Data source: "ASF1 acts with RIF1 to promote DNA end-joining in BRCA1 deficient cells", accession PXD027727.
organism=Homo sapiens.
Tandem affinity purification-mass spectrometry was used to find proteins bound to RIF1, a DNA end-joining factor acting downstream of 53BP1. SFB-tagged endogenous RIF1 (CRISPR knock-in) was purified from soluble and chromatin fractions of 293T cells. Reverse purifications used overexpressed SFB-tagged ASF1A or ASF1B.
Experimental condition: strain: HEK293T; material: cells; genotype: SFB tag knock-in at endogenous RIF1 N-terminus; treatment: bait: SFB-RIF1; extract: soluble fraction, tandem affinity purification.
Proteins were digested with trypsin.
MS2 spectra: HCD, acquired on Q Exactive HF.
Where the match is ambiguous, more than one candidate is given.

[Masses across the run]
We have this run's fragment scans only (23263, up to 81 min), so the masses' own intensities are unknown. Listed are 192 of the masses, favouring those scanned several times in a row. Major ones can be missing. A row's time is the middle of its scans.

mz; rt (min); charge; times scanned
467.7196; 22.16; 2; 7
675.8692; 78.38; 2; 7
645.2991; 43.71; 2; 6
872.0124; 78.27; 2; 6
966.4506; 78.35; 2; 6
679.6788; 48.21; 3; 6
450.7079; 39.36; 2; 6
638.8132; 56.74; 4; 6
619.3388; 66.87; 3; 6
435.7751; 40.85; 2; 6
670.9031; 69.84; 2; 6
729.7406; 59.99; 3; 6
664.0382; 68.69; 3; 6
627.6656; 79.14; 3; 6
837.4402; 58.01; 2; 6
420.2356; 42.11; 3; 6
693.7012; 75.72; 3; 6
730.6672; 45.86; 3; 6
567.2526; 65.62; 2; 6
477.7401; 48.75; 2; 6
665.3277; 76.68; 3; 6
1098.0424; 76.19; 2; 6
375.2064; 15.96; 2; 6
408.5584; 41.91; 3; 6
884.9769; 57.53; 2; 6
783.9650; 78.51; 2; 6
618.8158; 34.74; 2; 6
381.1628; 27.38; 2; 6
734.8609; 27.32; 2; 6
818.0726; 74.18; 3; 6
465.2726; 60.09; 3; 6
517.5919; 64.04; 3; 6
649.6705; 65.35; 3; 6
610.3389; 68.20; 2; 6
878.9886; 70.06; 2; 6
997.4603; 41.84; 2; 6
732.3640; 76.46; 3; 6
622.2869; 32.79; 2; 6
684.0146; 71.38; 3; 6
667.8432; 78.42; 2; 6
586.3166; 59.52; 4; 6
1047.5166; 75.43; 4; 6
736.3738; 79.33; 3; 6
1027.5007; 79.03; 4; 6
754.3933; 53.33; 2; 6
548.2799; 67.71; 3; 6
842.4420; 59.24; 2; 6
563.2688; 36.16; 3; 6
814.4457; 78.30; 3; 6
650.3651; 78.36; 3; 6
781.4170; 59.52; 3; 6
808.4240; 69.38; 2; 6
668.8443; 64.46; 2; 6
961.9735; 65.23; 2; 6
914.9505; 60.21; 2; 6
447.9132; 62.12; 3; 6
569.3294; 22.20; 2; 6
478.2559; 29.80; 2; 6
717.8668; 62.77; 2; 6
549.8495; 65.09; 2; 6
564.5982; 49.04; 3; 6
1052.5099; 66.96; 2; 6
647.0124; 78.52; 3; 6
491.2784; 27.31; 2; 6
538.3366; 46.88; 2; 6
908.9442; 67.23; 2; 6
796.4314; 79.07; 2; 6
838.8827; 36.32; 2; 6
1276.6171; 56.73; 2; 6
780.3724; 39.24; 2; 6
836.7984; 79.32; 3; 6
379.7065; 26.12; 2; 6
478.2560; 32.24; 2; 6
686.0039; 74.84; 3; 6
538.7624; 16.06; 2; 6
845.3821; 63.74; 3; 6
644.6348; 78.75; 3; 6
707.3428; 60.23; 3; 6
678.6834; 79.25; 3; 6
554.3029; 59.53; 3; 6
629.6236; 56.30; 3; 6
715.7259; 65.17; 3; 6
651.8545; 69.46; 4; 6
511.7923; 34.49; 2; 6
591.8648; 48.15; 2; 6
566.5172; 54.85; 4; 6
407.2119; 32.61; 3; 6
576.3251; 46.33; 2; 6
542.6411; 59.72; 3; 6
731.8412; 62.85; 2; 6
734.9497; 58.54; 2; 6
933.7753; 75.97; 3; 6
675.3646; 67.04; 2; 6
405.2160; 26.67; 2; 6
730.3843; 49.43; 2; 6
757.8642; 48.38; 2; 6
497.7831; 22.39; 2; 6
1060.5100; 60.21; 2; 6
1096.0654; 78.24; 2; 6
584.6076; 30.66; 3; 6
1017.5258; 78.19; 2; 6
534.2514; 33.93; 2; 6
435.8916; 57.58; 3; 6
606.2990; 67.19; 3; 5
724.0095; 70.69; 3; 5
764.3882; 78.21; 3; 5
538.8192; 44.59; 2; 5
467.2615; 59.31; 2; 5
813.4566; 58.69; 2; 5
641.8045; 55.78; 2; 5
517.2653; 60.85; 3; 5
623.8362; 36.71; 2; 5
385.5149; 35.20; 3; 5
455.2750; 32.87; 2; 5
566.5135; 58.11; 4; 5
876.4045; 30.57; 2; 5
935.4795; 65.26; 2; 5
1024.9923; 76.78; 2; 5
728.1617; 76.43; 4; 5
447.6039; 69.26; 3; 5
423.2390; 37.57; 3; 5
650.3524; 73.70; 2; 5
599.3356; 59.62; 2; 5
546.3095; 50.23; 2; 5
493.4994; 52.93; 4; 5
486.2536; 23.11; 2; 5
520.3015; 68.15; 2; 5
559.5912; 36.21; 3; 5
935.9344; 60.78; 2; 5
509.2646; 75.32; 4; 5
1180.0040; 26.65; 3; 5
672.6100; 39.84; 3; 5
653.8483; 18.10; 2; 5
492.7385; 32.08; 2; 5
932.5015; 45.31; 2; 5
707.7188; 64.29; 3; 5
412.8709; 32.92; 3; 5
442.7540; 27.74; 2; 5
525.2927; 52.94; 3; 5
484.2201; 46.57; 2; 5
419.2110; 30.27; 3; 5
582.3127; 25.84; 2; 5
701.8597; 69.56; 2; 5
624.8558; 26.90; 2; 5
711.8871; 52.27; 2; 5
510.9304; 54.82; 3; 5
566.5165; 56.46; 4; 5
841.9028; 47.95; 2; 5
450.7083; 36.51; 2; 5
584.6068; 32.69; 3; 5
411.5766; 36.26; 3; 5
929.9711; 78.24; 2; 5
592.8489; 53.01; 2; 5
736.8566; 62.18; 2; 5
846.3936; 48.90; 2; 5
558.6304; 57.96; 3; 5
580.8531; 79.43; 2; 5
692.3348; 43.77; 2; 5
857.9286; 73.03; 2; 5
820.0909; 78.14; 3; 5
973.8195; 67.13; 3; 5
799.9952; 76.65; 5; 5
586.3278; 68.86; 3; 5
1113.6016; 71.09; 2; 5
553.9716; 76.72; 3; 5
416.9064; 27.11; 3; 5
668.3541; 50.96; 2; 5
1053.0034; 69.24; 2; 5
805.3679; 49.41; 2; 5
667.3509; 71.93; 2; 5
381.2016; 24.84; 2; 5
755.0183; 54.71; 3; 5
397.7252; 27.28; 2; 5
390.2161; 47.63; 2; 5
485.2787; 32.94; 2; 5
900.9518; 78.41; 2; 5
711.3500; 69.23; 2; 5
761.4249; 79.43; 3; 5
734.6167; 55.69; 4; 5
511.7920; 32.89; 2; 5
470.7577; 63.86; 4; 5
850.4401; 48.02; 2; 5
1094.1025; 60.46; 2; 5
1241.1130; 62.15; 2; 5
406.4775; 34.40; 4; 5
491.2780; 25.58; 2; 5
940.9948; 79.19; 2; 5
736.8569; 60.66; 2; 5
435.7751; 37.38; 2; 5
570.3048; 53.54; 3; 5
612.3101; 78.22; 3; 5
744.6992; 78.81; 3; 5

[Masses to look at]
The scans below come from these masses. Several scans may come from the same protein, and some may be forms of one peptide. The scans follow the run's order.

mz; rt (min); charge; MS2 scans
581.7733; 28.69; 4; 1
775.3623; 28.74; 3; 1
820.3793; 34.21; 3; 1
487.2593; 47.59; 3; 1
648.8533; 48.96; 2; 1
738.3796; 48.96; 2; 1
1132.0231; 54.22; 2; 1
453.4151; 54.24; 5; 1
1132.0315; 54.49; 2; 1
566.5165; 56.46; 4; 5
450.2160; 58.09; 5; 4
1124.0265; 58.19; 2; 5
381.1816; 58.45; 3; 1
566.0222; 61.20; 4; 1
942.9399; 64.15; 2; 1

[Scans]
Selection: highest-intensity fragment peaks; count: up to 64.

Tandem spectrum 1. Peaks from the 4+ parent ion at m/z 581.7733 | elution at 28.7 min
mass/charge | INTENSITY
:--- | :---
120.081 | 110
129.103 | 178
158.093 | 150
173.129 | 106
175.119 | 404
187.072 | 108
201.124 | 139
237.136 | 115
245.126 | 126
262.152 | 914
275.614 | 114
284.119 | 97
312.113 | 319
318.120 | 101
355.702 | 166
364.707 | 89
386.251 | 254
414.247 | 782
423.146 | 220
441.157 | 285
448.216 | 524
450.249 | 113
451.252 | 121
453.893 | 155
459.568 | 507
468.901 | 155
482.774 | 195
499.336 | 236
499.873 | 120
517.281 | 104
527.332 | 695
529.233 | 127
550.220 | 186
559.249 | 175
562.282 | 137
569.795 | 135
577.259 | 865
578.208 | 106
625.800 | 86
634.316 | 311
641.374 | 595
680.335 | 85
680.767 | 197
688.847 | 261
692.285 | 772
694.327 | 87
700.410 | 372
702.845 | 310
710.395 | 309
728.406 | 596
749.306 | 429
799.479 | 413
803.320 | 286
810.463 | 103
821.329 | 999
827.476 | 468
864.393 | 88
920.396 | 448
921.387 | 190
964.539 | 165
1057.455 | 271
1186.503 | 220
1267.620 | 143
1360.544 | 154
Assignment: RVSALNSVHC[+71.0371]EHVEDEGESR, 90%
Source protein: Acetyl-CoA carboxylase 1 (ACACA, Q13085)
Annotated peaks: {"120.081": "b2-NH3++", "158.093": "y1-NH3", "175.119": "y1", "187.072": "internal EG", "237.136": "internal VH", "245.126": "y2-NH3", "262.152": "y2", "284.119": "internal HC[+71.0371]-CO", "312.113": "internal HC[+71.0371]", "355.702": "b7-H2O++", "364.707": "b7++", "386.251": "a4", "414.247": "b4", "423.146": "internal HC[+71.0371]E-H2O", "441.157": "internal HC[+71.0371]E", "448.216": "y4", "468.901": "b12+++", "482.774": "b9++", "499.336": "a5", "499.873": "y12+++", "527.332": "b5", "529.233": "y9++", "559.249": "y5-H2O", "569.795": "b10++", "577.259": "y5", "625.800": "b11-NH3++", "634.316": "b11++", "641.374": "b6", "692.285": "y6", "694.327": "b12-NH3++", "700.410": "a7", "702.845": "b12++", "710.395": "b7-H2O", "728.406": "b7", "749.306": "y12++", "799.479": "a8", "803.320": "y7-H2O", "821.329": "y7", "827.476": "b8", "920.396": "y8", "964.539": "b9", "1057.455": "y9", "1186.503": "y10", "1267.620": "b11", "1360.544": "y11"}

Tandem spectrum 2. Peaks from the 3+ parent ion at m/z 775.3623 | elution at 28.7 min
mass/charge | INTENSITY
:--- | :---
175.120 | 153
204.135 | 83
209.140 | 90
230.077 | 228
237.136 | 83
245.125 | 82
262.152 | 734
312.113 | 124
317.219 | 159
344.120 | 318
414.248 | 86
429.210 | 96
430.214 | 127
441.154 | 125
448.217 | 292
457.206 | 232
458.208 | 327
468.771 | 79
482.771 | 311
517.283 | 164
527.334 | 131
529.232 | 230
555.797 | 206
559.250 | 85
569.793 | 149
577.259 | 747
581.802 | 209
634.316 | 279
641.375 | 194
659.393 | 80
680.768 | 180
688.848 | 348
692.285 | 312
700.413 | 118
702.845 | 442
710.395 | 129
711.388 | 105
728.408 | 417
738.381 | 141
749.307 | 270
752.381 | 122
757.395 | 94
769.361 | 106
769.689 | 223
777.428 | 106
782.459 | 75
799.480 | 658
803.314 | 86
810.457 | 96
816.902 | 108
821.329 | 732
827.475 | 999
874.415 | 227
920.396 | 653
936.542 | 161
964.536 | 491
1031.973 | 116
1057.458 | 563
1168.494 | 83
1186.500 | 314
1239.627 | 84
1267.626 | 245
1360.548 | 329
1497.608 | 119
Same neutral mass as scan 1, in a different charge state and at about the same time. Shared peaks include that scan's y6, y7, y8, y9, y9++, y10, y11 and y12++.
Assignment: RVSALNSVHC[+71.0371]EHVEDEGESR, 90%
Source protein: Acetyl-CoA carboxylase 1 (ACACA, Q13085)
Annotated peaks: {"175.120": "y1", "209.140": "internal VH-CO", "237.136": "internal VH", "245.125": "y2-NH3", "262.152": "y2", "312.113": "internal HC[+71.0371]", "414.248": "b4", "441.154": "internal HC[+71.0371]E", "448.217": "y4", "482.771": "b9++", "527.334": "b5", "529.232": "y9++", "559.250": "y5-H2O", "569.793": "b10++", "577.259": "y5", "634.316": "b11++", "641.375": "b6", "692.285": "y6", "700.413": "a7", "702.845": "b12++", "710.395": "b7-H2O", "728.408": "b7", "749.307": "y12++", "752.381": "b13++", "769.361": "precursor-H2O+++", "769.689": "precursor-NH3+++", "799.480": "a8", "803.314": "y7-H2O", "810.457": "b8-NH3", "816.902": "b14++", "821.329": "y7", "827.475": "b8", "874.415": "b15++", "920.396": "y8", "936.542": "a9", "964.536": "b9", "1031.973": "b18++", "1057.458": "y9", "1168.494": "y10-H2O", "1186.500": "y10", "1239.627": "a11", "1267.626": "b11", "1360.548": "y11", "1497.608": "y12"}

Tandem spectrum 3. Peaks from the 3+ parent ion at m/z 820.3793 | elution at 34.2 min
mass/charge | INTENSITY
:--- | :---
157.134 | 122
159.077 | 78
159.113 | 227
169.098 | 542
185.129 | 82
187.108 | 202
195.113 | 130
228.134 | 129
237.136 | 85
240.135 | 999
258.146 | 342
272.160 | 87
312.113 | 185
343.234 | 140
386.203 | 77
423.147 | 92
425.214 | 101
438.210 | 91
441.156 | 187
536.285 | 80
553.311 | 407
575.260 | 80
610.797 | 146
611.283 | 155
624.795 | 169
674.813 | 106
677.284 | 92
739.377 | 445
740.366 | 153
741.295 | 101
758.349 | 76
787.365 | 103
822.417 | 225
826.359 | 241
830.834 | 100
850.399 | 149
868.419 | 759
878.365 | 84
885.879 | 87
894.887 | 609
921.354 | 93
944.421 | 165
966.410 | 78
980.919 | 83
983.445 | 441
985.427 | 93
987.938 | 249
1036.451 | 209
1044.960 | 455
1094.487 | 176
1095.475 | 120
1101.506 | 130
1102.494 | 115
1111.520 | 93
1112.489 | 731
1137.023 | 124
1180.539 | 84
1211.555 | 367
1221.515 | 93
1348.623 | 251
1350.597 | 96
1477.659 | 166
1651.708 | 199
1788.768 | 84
Assignment: VSALNSVHC[+71.0371]EHVEDEGESRYK, 90%
Source protein: Acetyl-CoA carboxylase 1 (ACACA, Q13085)
Annotated peaks: {"157.134": "internal AL-CO", "159.077": "internal SA", "159.113": "a2", "169.098": "b2-H2O", "185.129": "internal AL", "187.108": "b2", "228.134": "internal LN", "237.136": "internal VH", "240.135": "b3-H2O", "258.146": "b3", "272.160": "internal SAL", "312.113": "internal HC[+71.0371]", "386.203": "internal SALN", "423.147": "internal HC[+71.0371]E-H2O", "438.210": "internal NSVH", "441.156": "internal HC[+71.0371]E", "536.285": "y4-NH3", "553.311": "y4", "624.795": "b11++", "674.813": "y11++", "739.377": "y6", "758.349": "y19+++", "787.365": "b14-H2O++", "826.359": "y13++", "868.419": "y7", "885.879": "y14-H2O++", "894.887": "y14++", "944.421": "y15++", "983.445": "y8", "987.938": "y16++", "1036.451": "y17-NH3++", "1044.960": "y17++", "1101.506": "y18++", "1111.520": "b10", "1112.489": "y9", "1137.023": "y19++", "1180.539": "y20++", "1211.555": "y10", "1348.623": "y11", "1477.659": "y12", "1651.708": "y13", "1788.768": "y14"}

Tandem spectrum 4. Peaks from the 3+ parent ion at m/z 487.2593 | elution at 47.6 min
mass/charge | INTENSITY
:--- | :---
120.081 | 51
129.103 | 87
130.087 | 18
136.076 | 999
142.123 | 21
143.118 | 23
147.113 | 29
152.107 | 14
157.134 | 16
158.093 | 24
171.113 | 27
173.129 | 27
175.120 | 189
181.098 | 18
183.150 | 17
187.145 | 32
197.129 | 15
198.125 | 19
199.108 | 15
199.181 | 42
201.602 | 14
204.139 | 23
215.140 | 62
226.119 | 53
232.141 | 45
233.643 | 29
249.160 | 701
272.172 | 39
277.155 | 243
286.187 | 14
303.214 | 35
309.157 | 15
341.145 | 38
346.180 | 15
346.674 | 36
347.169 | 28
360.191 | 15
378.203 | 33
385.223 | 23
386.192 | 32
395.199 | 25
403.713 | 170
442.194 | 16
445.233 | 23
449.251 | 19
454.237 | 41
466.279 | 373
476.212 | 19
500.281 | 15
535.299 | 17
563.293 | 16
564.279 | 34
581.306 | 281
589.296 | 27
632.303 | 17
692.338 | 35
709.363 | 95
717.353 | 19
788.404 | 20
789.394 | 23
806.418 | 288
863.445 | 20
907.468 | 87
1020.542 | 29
Assignment: YLYLTPQDYKR, 99%
Source protein: Acetyl-CoA carboxylase 1 (ACACA, Q13085)
Annotated peaks: {"136.076": "immonium Y", "158.093": "y1-NH3", "171.113": "internal TP-CO", "175.120": "y1", "181.098": "internal TP-H2O", "187.145": "internal LT-CO", "197.129": "internal LT-H2O", "198.125": "internal PQ-CO", "199.108": "internal TP", "215.140": "internal LT", "226.119": "internal PQ", "233.643": "y3++", "249.160": "a2", "277.155": "b2", "286.187": "y2-NH3", "303.214": "y2", "341.145": "internal PQD", "346.180": "y5-H2O++", "346.674": "y5-NH3++", "360.191": "internal YLT-H2O", "378.203": "internal YLT", "395.199": "y6-NH3++", "403.713": "y6++", "442.194": "internal TPQD", "445.233": "y7-H2O++", "449.251": "y3-NH3", "454.237": "y7++", "466.279": "y3", "563.293": "y4-H2O", "564.279": "y4-NH3", "581.306": "y4", "632.303": "internal PQDYK", "692.338": "y5-NH3", "709.363": "y5", "788.404": "y6-H2O", "789.394": "y6-NH3", "806.418": "y6", "907.468": "y7", "1020.542": "y8"}

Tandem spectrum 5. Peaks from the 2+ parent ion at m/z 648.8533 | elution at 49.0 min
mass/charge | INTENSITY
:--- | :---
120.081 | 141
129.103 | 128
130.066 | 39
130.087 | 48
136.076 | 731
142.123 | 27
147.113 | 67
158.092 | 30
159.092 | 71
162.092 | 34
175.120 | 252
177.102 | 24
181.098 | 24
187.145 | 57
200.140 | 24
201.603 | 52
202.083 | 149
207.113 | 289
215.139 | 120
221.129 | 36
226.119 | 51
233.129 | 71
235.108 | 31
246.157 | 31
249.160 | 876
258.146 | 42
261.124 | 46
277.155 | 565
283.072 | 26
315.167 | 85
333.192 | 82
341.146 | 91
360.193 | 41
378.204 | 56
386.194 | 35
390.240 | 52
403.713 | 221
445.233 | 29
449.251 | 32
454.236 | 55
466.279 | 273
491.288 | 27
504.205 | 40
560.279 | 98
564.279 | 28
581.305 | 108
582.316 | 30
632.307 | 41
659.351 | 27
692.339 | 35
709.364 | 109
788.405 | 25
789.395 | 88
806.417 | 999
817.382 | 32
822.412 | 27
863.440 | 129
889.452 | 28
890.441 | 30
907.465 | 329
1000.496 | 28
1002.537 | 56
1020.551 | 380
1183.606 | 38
Compared with scan 4, this peptide measures about 163.06 Da lighter. Shared peaks include scan 4's y3, y4, y5, y6, y6++, y7, y7++ and y8.
Assignment: LYLTPQDYKR, 99%
Source protein: Acetyl-CoA carboxylase 1 (ACACA, Q13085)
Annotated peaks: {"136.076": "immonium Y", "158.092": "y1-NH3", "175.120": "y1", "187.145": "internal LT-CO", "215.139": "internal LT", "226.119": "internal PQ", "249.160": "a2", "277.155": "b2", "341.146": "internal PQD", "360.193": "internal YLT-H2O", "378.204": "internal YLT", "390.240": "b3", "403.713": "y6++", "445.233": "y7-H2O++", "449.251": "y3-NH3", "454.236": "y7++", "466.279": "y3", "491.288": "b4", "564.279": "y4-NH3", "581.305": "y4", "632.307": "internal PQDYK", "692.339": "y5-NH3", "709.364": "y5", "788.405": "y6-H2O", "789.395": "y6-NH3", "806.417": "y6", "889.452": "y7-H2O", "890.441": "y7-NH3", "907.465": "y7", "1002.537": "y8-H2O", "1020.551": "y8", "1183.606": "y9"}

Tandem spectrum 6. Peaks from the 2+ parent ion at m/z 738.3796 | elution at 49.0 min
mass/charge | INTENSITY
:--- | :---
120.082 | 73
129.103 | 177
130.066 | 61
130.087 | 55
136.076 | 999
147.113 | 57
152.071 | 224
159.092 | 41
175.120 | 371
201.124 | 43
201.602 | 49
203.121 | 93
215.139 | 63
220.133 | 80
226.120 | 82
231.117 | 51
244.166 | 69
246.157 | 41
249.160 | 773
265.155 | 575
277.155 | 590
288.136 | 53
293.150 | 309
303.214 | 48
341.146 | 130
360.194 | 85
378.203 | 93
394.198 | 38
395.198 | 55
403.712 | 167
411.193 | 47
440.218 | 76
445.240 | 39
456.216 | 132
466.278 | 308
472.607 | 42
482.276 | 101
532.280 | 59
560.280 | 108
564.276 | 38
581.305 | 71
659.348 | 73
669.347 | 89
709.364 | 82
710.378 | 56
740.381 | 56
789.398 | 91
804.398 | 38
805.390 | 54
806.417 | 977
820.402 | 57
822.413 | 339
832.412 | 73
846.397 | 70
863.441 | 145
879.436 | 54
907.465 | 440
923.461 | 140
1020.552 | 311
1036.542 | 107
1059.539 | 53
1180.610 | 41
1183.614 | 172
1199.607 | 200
Assignment: unassigned

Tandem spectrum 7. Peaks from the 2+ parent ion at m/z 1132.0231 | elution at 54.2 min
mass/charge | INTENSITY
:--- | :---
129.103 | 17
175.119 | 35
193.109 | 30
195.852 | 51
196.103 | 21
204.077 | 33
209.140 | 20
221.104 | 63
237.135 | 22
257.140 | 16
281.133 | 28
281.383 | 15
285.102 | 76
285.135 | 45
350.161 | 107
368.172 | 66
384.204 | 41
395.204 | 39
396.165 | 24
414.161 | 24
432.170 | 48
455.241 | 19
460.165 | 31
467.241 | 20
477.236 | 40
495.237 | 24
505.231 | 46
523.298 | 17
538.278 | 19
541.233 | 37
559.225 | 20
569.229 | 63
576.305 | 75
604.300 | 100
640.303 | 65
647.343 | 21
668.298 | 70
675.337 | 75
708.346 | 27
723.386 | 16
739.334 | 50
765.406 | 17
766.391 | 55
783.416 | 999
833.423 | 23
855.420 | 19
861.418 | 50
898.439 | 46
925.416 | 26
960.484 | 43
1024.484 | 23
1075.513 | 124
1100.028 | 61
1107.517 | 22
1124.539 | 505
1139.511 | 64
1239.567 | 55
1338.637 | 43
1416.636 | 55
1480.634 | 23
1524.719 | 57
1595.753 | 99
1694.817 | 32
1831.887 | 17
Assignment: HM(ox)FHVAWVDPEDPYKGYR, 99%
Source protein: Acetyl-CoA carboxylase 1 (ACACA, Q13085)
Annotated peaks: {"175.119": "y1", "209.140": "internal HV-CO", "221.104": "b2-CH4SO", "237.135": "internal HV", "257.140": "internal FH-CO", "285.102": "b2", "285.135": "internal FH", "368.172": "b3-CH4SO", "384.204": "internal FHV", "395.204": "y3", "414.161": "b3-H2O", "432.170": "b3", "455.241": "internal FHVA", "505.231": "b4-CH4SO", "523.298": "y4", "541.233": "a4", "569.229": "b4", "604.300": "b5-CH4SO", "640.303": "a5", "668.298": "b5", "675.337": "b6-CH4SO", "739.334": "b6", "766.391": "y6-NH3", "783.416": "y6", "861.418": "b7-CH4SO", "898.439": "y7", "925.416": "b7", "960.484": "b8-CH4SO", "1024.484": "b8", "1075.513": "b9-CH4SO", "1100.028": "precursor-CH4SO++", "1107.517": "y9-NH3", "1124.539": "y9", "1139.511": "b9", "1239.567": "y10", "1338.637": "y11", "1416.636": "b12-CH4SO", "1480.634": "b12", "1524.719": "y12", "1595.753": "y13", "1694.817": "y14", "1831.887": "y15"}

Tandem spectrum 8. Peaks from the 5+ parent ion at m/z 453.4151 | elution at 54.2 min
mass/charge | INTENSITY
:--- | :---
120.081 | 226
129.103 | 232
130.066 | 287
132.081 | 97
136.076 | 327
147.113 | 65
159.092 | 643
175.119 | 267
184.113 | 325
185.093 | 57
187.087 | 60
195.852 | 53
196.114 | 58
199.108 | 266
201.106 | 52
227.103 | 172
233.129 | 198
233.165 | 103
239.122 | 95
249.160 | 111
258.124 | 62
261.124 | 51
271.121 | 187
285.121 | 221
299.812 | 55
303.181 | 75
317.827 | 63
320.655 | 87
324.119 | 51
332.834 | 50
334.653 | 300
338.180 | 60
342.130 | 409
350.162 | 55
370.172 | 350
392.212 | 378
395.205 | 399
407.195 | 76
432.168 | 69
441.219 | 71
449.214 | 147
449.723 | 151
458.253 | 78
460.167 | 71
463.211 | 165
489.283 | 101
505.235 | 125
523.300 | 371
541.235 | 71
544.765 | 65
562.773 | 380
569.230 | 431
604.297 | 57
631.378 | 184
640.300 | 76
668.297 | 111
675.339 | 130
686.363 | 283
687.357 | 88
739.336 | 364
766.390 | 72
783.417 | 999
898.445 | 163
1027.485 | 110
Same neutral mass as scan 7, in a different charge state and at about the same time. Recurring here: that scan's b4, b5, b6, y1, y3, y4, y6 and y7.
Assignment: HM(ox)FHVAWVDPEDPYKGYR, 99%
Source protein: Acetyl-CoA carboxylase 1 (ACACA, Q13085)
Annotated peaks: {"120.081": "immonium F", "136.076": "immonium Y", "159.092": "immonium W", "175.119": "y1", "199.108": "internal PE-CO", "227.103": "internal PE", "233.129": "internal PY-CO", "258.124": "internal AW", "261.124": "internal PY", "285.121": "b4++", "324.119": "internal DPE-H2O", "334.653": "b5++", "338.180": "y2", "342.130": "internal DPE", "370.172": "b6++", "392.212": "y6++", "395.205": "y3", "432.168": "b3", "449.723": "y7++", "463.211": "b7++", "505.235": "b4-CH4SO", "523.300": "y4", "541.235": "a4", "562.773": "y9++", "569.230": "b4", "604.297": "b5-CH4SO", "640.300": "a5", "668.297": "b5", "675.339": "b6-CH4SO", "686.363": "y5", "739.336": "b6", "766.390": "y6-NH3", "783.417": "y6", "898.445": "y7", "1027.485": "y8"}

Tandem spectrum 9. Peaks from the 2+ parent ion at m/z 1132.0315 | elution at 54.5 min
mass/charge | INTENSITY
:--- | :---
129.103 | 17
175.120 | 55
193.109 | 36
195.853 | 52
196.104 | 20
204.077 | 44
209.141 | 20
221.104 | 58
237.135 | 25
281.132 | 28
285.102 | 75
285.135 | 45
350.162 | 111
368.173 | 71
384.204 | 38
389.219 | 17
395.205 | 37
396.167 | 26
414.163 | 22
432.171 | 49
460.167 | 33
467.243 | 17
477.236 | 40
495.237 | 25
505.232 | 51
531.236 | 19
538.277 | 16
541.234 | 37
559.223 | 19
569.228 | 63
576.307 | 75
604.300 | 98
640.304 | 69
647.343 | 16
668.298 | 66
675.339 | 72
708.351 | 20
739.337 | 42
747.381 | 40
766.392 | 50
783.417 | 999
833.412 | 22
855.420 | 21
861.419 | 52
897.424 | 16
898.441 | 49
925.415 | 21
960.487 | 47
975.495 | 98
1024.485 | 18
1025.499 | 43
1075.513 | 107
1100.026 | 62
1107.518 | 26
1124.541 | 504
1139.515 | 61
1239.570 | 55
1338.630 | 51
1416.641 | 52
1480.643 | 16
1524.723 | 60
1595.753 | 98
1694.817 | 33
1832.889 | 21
The same neutral mass as scan 8, in a different charge state and at about the same time. Shared peaks include that scan's b3, b4, b5, b6, y1, y3, y6 and y7.
Assignment: HM(ox)FHVAWVDPEDPYKGYR, 99%
Source protein: Acetyl-CoA carboxylase 1 (ACACA, Q13085)
Annotated peaks: {"175.120": "y1", "209.141": "internal HV-CO", "221.104": "b2-CH4SO", "237.135": "internal HV", "285.102": "b2", "285.135": "internal FH", "368.173": "b3-CH4SO", "384.204": "internal FHV", "389.219": "internal PYK", "395.205": "y3", "414.163": "b3-H2O", "432.171": "b3", "505.232": "b4-CH4SO", "531.236": "internal M(ox)FHV", "541.234": "a4", "569.228": "b4", "604.300": "b5-CH4SO", "640.304": "a5", "668.298": "b5", "675.339": "b6-CH4SO", "739.337": "b6", "766.392": "y6-NH3", "783.417": "y6", "861.419": "b7-CH4SO", "897.424": "a7", "898.441": "y7", "925.415": "b7", "960.487": "b8-CH4SO", "1024.485": "b8", "1075.513": "b9-CH4SO", "1100.026": "precursor-CH4SO++", "1107.518": "y9-NH3", "1124.541": "y9", "1139.515": "b9", "1239.570": "y10", "1338.630": "y11", "1416.641": "b12-CH4SO", "1480.643": "b12", "1524.723": "y12", "1595.753": "y13", "1694.817": "y14"}

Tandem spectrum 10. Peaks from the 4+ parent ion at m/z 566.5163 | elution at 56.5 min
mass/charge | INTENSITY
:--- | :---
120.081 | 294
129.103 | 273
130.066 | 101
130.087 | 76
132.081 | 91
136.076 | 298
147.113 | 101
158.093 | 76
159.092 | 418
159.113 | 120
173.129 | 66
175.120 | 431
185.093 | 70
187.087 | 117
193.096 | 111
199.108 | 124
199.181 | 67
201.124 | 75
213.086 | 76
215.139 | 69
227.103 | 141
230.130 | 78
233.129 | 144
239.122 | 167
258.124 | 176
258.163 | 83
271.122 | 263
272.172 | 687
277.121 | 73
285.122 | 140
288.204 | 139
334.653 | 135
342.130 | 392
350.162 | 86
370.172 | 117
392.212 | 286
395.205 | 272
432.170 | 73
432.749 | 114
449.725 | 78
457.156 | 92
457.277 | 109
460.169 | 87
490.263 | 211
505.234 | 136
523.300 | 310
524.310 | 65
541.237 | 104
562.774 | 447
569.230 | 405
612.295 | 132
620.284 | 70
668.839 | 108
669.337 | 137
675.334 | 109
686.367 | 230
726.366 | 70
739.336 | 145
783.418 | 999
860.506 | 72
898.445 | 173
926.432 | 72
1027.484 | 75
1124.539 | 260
The same neutral mass as scan 8, in a different charge state, but 2 min later. The peaks in common include that scan's y4, y5, y6, y6++, y7, y7++, y8 and y9++.
Assignment: HM(ox)FHVAWVDPEDPYKGYR, 99%
Source protein: Acetyl-CoA carboxylase 1 (ACACA, Q13085)
Annotated peaks: {"120.081": "immonium F", "136.076": "immonium Y", "158.093": "y1-NH3", "159.092": "immonium W", "175.120": "y1", "185.093": "internal DP-CO", "199.108": "internal PE-CO", "213.086": "internal DP", "227.103": "internal PE", "230.130": "internal AW-CO", "258.124": "internal AW", "285.122": "b4++", "334.653": "b5++", "342.130": "internal DPE", "370.172": "b6++", "392.212": "y6++", "395.205": "y3", "432.170": "b3", "449.725": "y7++", "457.156": "internal DPED", "505.234": "b4-CH4SO", "523.300": "y4", "541.237": "a4", "562.774": "y9++", "569.230": "b4", "620.284": "y10++", "669.337": "y5-NH3", "675.334": "b6-CH4SO", "686.367": "y5", "739.336": "b6", "783.418": "y6", "898.445": "y7", "1027.484": "y8", "1124.539": "y9"}

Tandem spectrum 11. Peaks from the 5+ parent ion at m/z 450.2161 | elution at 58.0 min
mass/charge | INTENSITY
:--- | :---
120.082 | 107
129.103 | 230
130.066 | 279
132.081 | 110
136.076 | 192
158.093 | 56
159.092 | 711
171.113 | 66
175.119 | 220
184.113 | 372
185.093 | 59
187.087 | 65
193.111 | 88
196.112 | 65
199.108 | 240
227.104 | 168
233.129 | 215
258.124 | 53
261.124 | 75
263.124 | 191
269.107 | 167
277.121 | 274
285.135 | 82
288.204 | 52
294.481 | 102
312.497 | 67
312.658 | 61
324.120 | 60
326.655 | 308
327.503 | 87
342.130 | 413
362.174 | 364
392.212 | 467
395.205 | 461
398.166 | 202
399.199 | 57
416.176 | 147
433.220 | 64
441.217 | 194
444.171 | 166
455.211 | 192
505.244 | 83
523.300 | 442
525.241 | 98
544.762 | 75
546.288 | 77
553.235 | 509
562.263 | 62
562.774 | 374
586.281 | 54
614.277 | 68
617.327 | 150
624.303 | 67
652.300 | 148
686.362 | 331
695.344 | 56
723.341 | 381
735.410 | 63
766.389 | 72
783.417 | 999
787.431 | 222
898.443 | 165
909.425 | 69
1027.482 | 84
Compared with scan 7, the neutral mass is about 15.99 Da lighter. The peaks in common include that scan's y1, y3, y4, y6 and y7. Moved by the same mass: scan 7's b2 to 269.107, b3 to 416.176, b4 to 553.235, b5 to 652.300, b6 to 723.341.
Assignment: HMFHVAWVDPEDPYKGYR, 99%
Source protein: Acetyl-CoA carboxylase 1 (ACACA, Q13085)
Annotated peaks: {"120.082": "immonium F", "136.076": "immonium Y", "158.093": "y1-NH3", "159.092": "immonium W", "171.113": "internal VA", "175.119": "y1", "199.108": "internal PE-CO", "227.104": "internal PE", "233.129": "internal PY-CO", "258.124": "internal AW", "261.124": "internal PY", "269.107": "b2", "277.121": "b4++", "285.135": "internal FH", "324.120": "internal DPE-H2O", "326.655": "b5++", "342.130": "internal DPE", "362.174": "b6++", "392.212": "y6++", "395.205": "y3", "398.166": "b3-H2O", "416.176": "b3", "455.211": "b7++", "505.244": "y8-H2O++", "523.300": "y4", "525.241": "a4", "553.235": "b4", "562.263": "b9++", "562.774": "y9++", "652.300": "b5", "686.362": "y5", "695.344": "a6", "723.341": "b6", "766.389": "y6-NH3", "783.417": "y6", "898.443": "y7", "909.425": "b7", "1027.482": "y8"}

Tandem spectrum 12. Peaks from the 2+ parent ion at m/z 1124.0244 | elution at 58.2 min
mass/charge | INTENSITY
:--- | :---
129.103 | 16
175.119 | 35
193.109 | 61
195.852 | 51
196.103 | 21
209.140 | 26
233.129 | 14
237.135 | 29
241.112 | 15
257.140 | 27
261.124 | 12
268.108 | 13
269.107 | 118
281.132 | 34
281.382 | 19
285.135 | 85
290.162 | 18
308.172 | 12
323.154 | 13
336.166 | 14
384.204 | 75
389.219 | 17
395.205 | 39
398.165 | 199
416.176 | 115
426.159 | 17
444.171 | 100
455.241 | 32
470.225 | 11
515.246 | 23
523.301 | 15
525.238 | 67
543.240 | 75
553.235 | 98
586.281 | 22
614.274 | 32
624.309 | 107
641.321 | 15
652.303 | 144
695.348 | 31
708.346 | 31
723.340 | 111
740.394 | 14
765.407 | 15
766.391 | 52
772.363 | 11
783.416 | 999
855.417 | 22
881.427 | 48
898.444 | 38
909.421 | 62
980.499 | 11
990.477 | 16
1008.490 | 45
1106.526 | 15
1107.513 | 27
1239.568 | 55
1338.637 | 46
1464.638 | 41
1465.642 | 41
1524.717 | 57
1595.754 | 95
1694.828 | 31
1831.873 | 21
The same neutral mass as scan 11, at another charge and at about the same time. The peaks in common include that scan's b5, b6, b7, y1, y3, y4, y6 and y7.
Assignment: HMFHVAWVDPEDPYKGYR, 99%
Source protein: Acetyl-CoA carboxylase 1 (ACACA, Q13085)
Annotated peaks: {"175.119": "y1", "209.140": "internal HV-CO", "233.129": "internal PY-CO", "237.135": "internal HV", "241.112": "a2", "257.140": "internal FH-CO", "261.124": "internal PY", "269.107": "b2", "285.135": "internal FH", "308.172": "internal HVA", "384.204": "internal FHV", "389.219": "internal PYK", "395.205": "y3", "398.165": "b3-H2O", "416.176": "b3", "455.241": "internal FHVA", "515.246": "internal MFHV", "523.301": "y4", "525.238": "a4", "553.235": "b4", "624.309": "a5", "652.303": "b5", "695.348": "a6", "723.340": "b6", "766.391": "y6-NH3", "783.416": "y6", "881.427": "a7", "898.444": "y7", "909.421": "b7", "980.499": "a8", "990.477": "b8-H2O", "1008.490": "b8", "1106.526": "y9-H2O", "1107.513": "y9-NH3", "1239.568": "y10", "1338.637": "y11", "1464.638": "b12", "1465.642": "b12 iso1", "1524.717": "y12", "1595.754": "y13", "1694.828": "y14", "1831.873": "y15"}

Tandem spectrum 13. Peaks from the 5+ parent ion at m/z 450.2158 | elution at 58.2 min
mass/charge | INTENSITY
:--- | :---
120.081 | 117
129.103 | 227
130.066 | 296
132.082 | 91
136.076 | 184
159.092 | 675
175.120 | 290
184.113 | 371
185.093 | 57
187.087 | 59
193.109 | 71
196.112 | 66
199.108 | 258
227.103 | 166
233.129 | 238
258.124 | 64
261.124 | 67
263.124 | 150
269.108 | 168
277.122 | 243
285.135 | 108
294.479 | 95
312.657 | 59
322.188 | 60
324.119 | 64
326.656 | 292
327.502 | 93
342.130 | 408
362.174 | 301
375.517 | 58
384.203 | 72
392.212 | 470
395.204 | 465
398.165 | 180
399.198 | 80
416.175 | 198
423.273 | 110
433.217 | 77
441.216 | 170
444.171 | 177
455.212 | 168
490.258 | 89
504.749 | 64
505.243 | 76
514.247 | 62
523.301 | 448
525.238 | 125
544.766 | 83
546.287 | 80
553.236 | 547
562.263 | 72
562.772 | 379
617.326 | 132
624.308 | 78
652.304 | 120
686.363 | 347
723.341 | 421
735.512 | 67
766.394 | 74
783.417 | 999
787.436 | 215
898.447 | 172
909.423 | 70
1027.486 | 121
The same precursor as scan 11 and at about the same time. The peaks in common include scan 11's y3, y4, y5, y6, y6++, y7, y8 and y9++.
Assignment: HMFHVAWVDPEDPYKGYR, 99%
Source protein: Acetyl-CoA carboxylase 1 (ACACA, Q13085)
Annotated peaks: {"120.081": "immonium F", "136.076": "immonium Y", "159.092": "immonium W", "175.120": "y1", "199.108": "internal PE-CO", "227.103": "internal PE", "233.129": "internal PY-CO", "258.124": "internal AW", "261.124": "internal PY", "269.108": "b2", "277.122": "b4++", "285.135": "internal FH", "324.119": "internal DPE-H2O", "326.656": "b5++", "342.130": "internal DPE", "362.174": "b6++", "375.517": "y9+++", "384.203": "internal FHV", "392.212": "y6++", "395.204": "y3", "398.165": "b3-H2O", "416.175": "b3", "441.216": "y7-NH3++", "455.212": "b7++", "504.749": "b8++", "505.243": "y8-H2O++", "514.247": "y8++", "523.301": "y4", "525.238": "a4", "553.236": "b4", "562.263": "b9++", "562.772": "y9++", "624.308": "a5", "652.304": "b5", "686.363": "y5", "723.341": "b6", "766.394": "y6-NH3", "783.417": "y6", "898.447": "y7", "909.423": "b7", "1027.486": "y8"}

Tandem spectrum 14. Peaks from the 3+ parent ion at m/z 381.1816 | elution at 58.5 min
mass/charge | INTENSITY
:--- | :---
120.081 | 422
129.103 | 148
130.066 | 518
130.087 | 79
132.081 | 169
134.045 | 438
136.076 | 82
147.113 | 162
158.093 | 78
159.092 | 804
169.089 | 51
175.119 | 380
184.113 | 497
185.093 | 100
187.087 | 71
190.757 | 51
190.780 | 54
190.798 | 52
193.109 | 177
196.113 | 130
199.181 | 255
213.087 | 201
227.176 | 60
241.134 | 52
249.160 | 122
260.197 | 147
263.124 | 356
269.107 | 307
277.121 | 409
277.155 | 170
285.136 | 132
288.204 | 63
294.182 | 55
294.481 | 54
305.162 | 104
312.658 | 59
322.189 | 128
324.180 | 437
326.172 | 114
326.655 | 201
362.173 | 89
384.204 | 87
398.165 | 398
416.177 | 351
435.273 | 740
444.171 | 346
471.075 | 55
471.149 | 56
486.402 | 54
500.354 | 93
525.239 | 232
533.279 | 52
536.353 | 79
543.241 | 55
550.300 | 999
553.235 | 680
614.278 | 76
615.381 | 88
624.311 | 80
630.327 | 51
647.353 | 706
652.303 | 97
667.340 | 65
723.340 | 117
Compared with scan 12, this peptide measures about 1105.51 Da lighter. Shared peaks include scan 12's b2, b3, b4, b5 and b6.
Assignment: HMFHVAWVD, 98%
Source protein: Acetyl-CoA carboxylase 1 (ACACA, Q13085) (or a close relative)
Annotated peaks: {"120.081": "immonium F", "134.045": "y1", "159.092": "immonium W", "269.107": "b2", "277.121": "b4++", "326.655": "b5++", "362.173": "b6++", "384.204": "internal FHV", "398.165": "b3-H2O", "416.177": "b3", "525.239": "a4", "553.235": "b4", "624.311": "a5", "652.303": "b5", "723.340": "b6"}

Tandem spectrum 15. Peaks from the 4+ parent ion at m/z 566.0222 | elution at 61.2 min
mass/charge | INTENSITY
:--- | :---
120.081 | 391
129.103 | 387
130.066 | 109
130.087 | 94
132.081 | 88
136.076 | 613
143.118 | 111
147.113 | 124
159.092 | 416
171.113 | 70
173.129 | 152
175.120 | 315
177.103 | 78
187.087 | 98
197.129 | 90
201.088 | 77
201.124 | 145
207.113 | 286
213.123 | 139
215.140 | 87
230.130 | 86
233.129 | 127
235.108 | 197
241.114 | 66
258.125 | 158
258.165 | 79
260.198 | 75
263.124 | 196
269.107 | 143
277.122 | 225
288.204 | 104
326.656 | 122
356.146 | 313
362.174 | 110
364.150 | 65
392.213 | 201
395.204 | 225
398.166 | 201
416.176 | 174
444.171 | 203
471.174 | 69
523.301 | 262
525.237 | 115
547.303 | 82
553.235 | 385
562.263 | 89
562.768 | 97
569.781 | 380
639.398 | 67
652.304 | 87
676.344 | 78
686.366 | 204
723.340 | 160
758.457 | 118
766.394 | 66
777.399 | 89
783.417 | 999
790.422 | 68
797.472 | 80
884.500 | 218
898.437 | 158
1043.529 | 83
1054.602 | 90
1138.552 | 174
Against scan 11, the neutral mass is about 14.02 Da heavier. The peaks in common include scan 11's b9++, y1, y3, y4, y5, y6, y6++ and y7. Moved by the same mass, divided by the ion's charge: that scan's y9++ to 569.781.
Assignment: HMFHVAWVDPE(me)DPYKGYR, 85%; or something else, 15%
Source protein: Acetyl-CoA carboxylase 1 (ACACA, Q13085)
Annotated peaks: {"120.081": "immonium F", "136.076": "immonium Y", "143.118": "internal VA-CO", "159.092": "immonium W", "171.113": "internal VA", "175.120": "y1", "230.130": "internal AW-CO", "241.114": "a2", "258.125": "internal AW", "269.107": "b2", "277.122": "b4++", "326.656": "b5++", "356.146": "internal DPE(me)", "362.174": "b6++", "392.213": "y6++", "395.204": "y3", "398.166": "b3-H2O", "416.176": "b3", "471.174": "internal DPE(me)D", "523.301": "y4", "525.237": "a4", "553.235": "b4", "562.263": "b9++", "562.768": "b9++ iso1", "569.781": "y9++", "652.304": "b5", "686.366": "y5", "723.340": "b6", "766.394": "y6-NH3", "783.417": "y6", "898.437": "y7", "1138.552": "y9"}

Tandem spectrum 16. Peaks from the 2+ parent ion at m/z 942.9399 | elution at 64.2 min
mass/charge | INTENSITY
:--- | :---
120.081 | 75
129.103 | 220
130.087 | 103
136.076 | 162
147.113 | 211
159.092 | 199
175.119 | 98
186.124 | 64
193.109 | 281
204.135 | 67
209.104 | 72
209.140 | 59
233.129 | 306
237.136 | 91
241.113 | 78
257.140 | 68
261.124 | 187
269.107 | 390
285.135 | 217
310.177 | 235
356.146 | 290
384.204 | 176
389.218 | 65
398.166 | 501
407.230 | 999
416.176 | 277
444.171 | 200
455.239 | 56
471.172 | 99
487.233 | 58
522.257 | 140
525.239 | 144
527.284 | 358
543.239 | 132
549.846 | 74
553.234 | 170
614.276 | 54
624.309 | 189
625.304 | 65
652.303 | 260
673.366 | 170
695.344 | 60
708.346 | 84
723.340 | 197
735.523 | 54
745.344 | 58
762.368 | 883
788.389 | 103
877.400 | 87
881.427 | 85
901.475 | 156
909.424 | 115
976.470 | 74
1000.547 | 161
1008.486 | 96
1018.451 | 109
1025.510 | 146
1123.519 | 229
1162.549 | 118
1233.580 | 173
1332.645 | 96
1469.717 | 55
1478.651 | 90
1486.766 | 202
Relative to scan 15, this peptide measures about 376.19 Da lighter. Recurring here: scan 15's b2, b3, b4, b5 and b6. Moved by the same mass: scan 15's y5 to 310.177 (y2 here), y6 to 407.230 (y3 here), y9 to 762.368 (y6 here).
Assignment: HMFHVAWVDPE(me)DPYK, 85%; or something else, 15%
Source protein: Acetyl-CoA carboxylase 1 (ACACA, Q13085)
Annotated peaks: {"120.081": "immonium F", "129.103": "y1-H2O", "130.087": "y1-NH3", "136.076": "immonium Y", "147.113": "y1", "159.092": "immonium W", "209.140": "internal HV-CO", "233.129": "internal PY-CO", "237.136": "internal HV", "241.113": "a2", "257.140": "internal FH-CO", "261.124": "internal PY", "269.107": "b2", "285.135": "internal FH", "310.177": "y2", "356.146": "internal DPE(me)", "384.204": "internal FHV", "389.218": "y3-H2O", "398.166": "b3-H2O", "407.230": "y3", "416.176": "b3", "455.239": "internal FHVA", "471.172": "internal DPE(me)D", "522.257": "y4", "525.239": "a4", "553.234": "b4", "624.309": "a5", "652.303": "b5", "695.344": "a6", "723.340": "b6", "745.344": "y6-NH3", "762.368": "y6", "877.400": "y7", "881.427": "a7", "909.424": "b7", "976.470": "y8", "1008.486": "b8", "1123.519": "b9", "1162.549": "y9", "1233.580": "y10", "1332.645": "y11", "1469.717": "y12", "1478.651": "b12"}

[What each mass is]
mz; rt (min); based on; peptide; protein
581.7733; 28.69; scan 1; RVSALNSVHC[+71.0371]EHVEDEGESR; ACACA
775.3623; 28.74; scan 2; RVSALNSVHC[+71.0371]EHVEDEGESR; ACACA
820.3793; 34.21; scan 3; VSALNSVHC[+71.0371]EHVEDEGESRYK; ACACA
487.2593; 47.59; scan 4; YLYLTPQDYKR; ACACA
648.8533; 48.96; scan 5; LYLTPQDYKR; ACACA
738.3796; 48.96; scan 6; unlabelled; -
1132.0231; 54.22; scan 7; HM(ox)FHVAWVDPEDPYKGYR; ACACA
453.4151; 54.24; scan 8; HM(ox)FHVAWVDPEDPYKGYR; ACACA
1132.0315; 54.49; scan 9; HM(ox)FHVAWVDPEDPYKGYR; ACACA
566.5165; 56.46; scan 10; HM(ox)FHVAWVDPEDPYKGYR; ACACA
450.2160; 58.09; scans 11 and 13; HMFHVAWVDPEDPYKGYR; ACACA
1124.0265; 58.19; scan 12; HMFHVAWVDPEDPYKGYR; ACACA
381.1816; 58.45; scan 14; HMFHVAWVD; ACACA (or a close relative)
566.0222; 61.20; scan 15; HMFHVAWVDPE(me)DPYKGYR; ACACA
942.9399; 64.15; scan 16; HMFHVAWVDPE(me)DPYK; ACACA

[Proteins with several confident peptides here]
- Scans 1, 2, 3, 4, 5, 7, 8, 9, 10, 11, 12, 13, 14, 15 and 16: 7 peptides of Acetyl-CoA carboxylase 1 (ACACA, Q13085). These scans cover residues 1732-1781 of its 2346 residues. 1 of the peptides could also come from a close relative.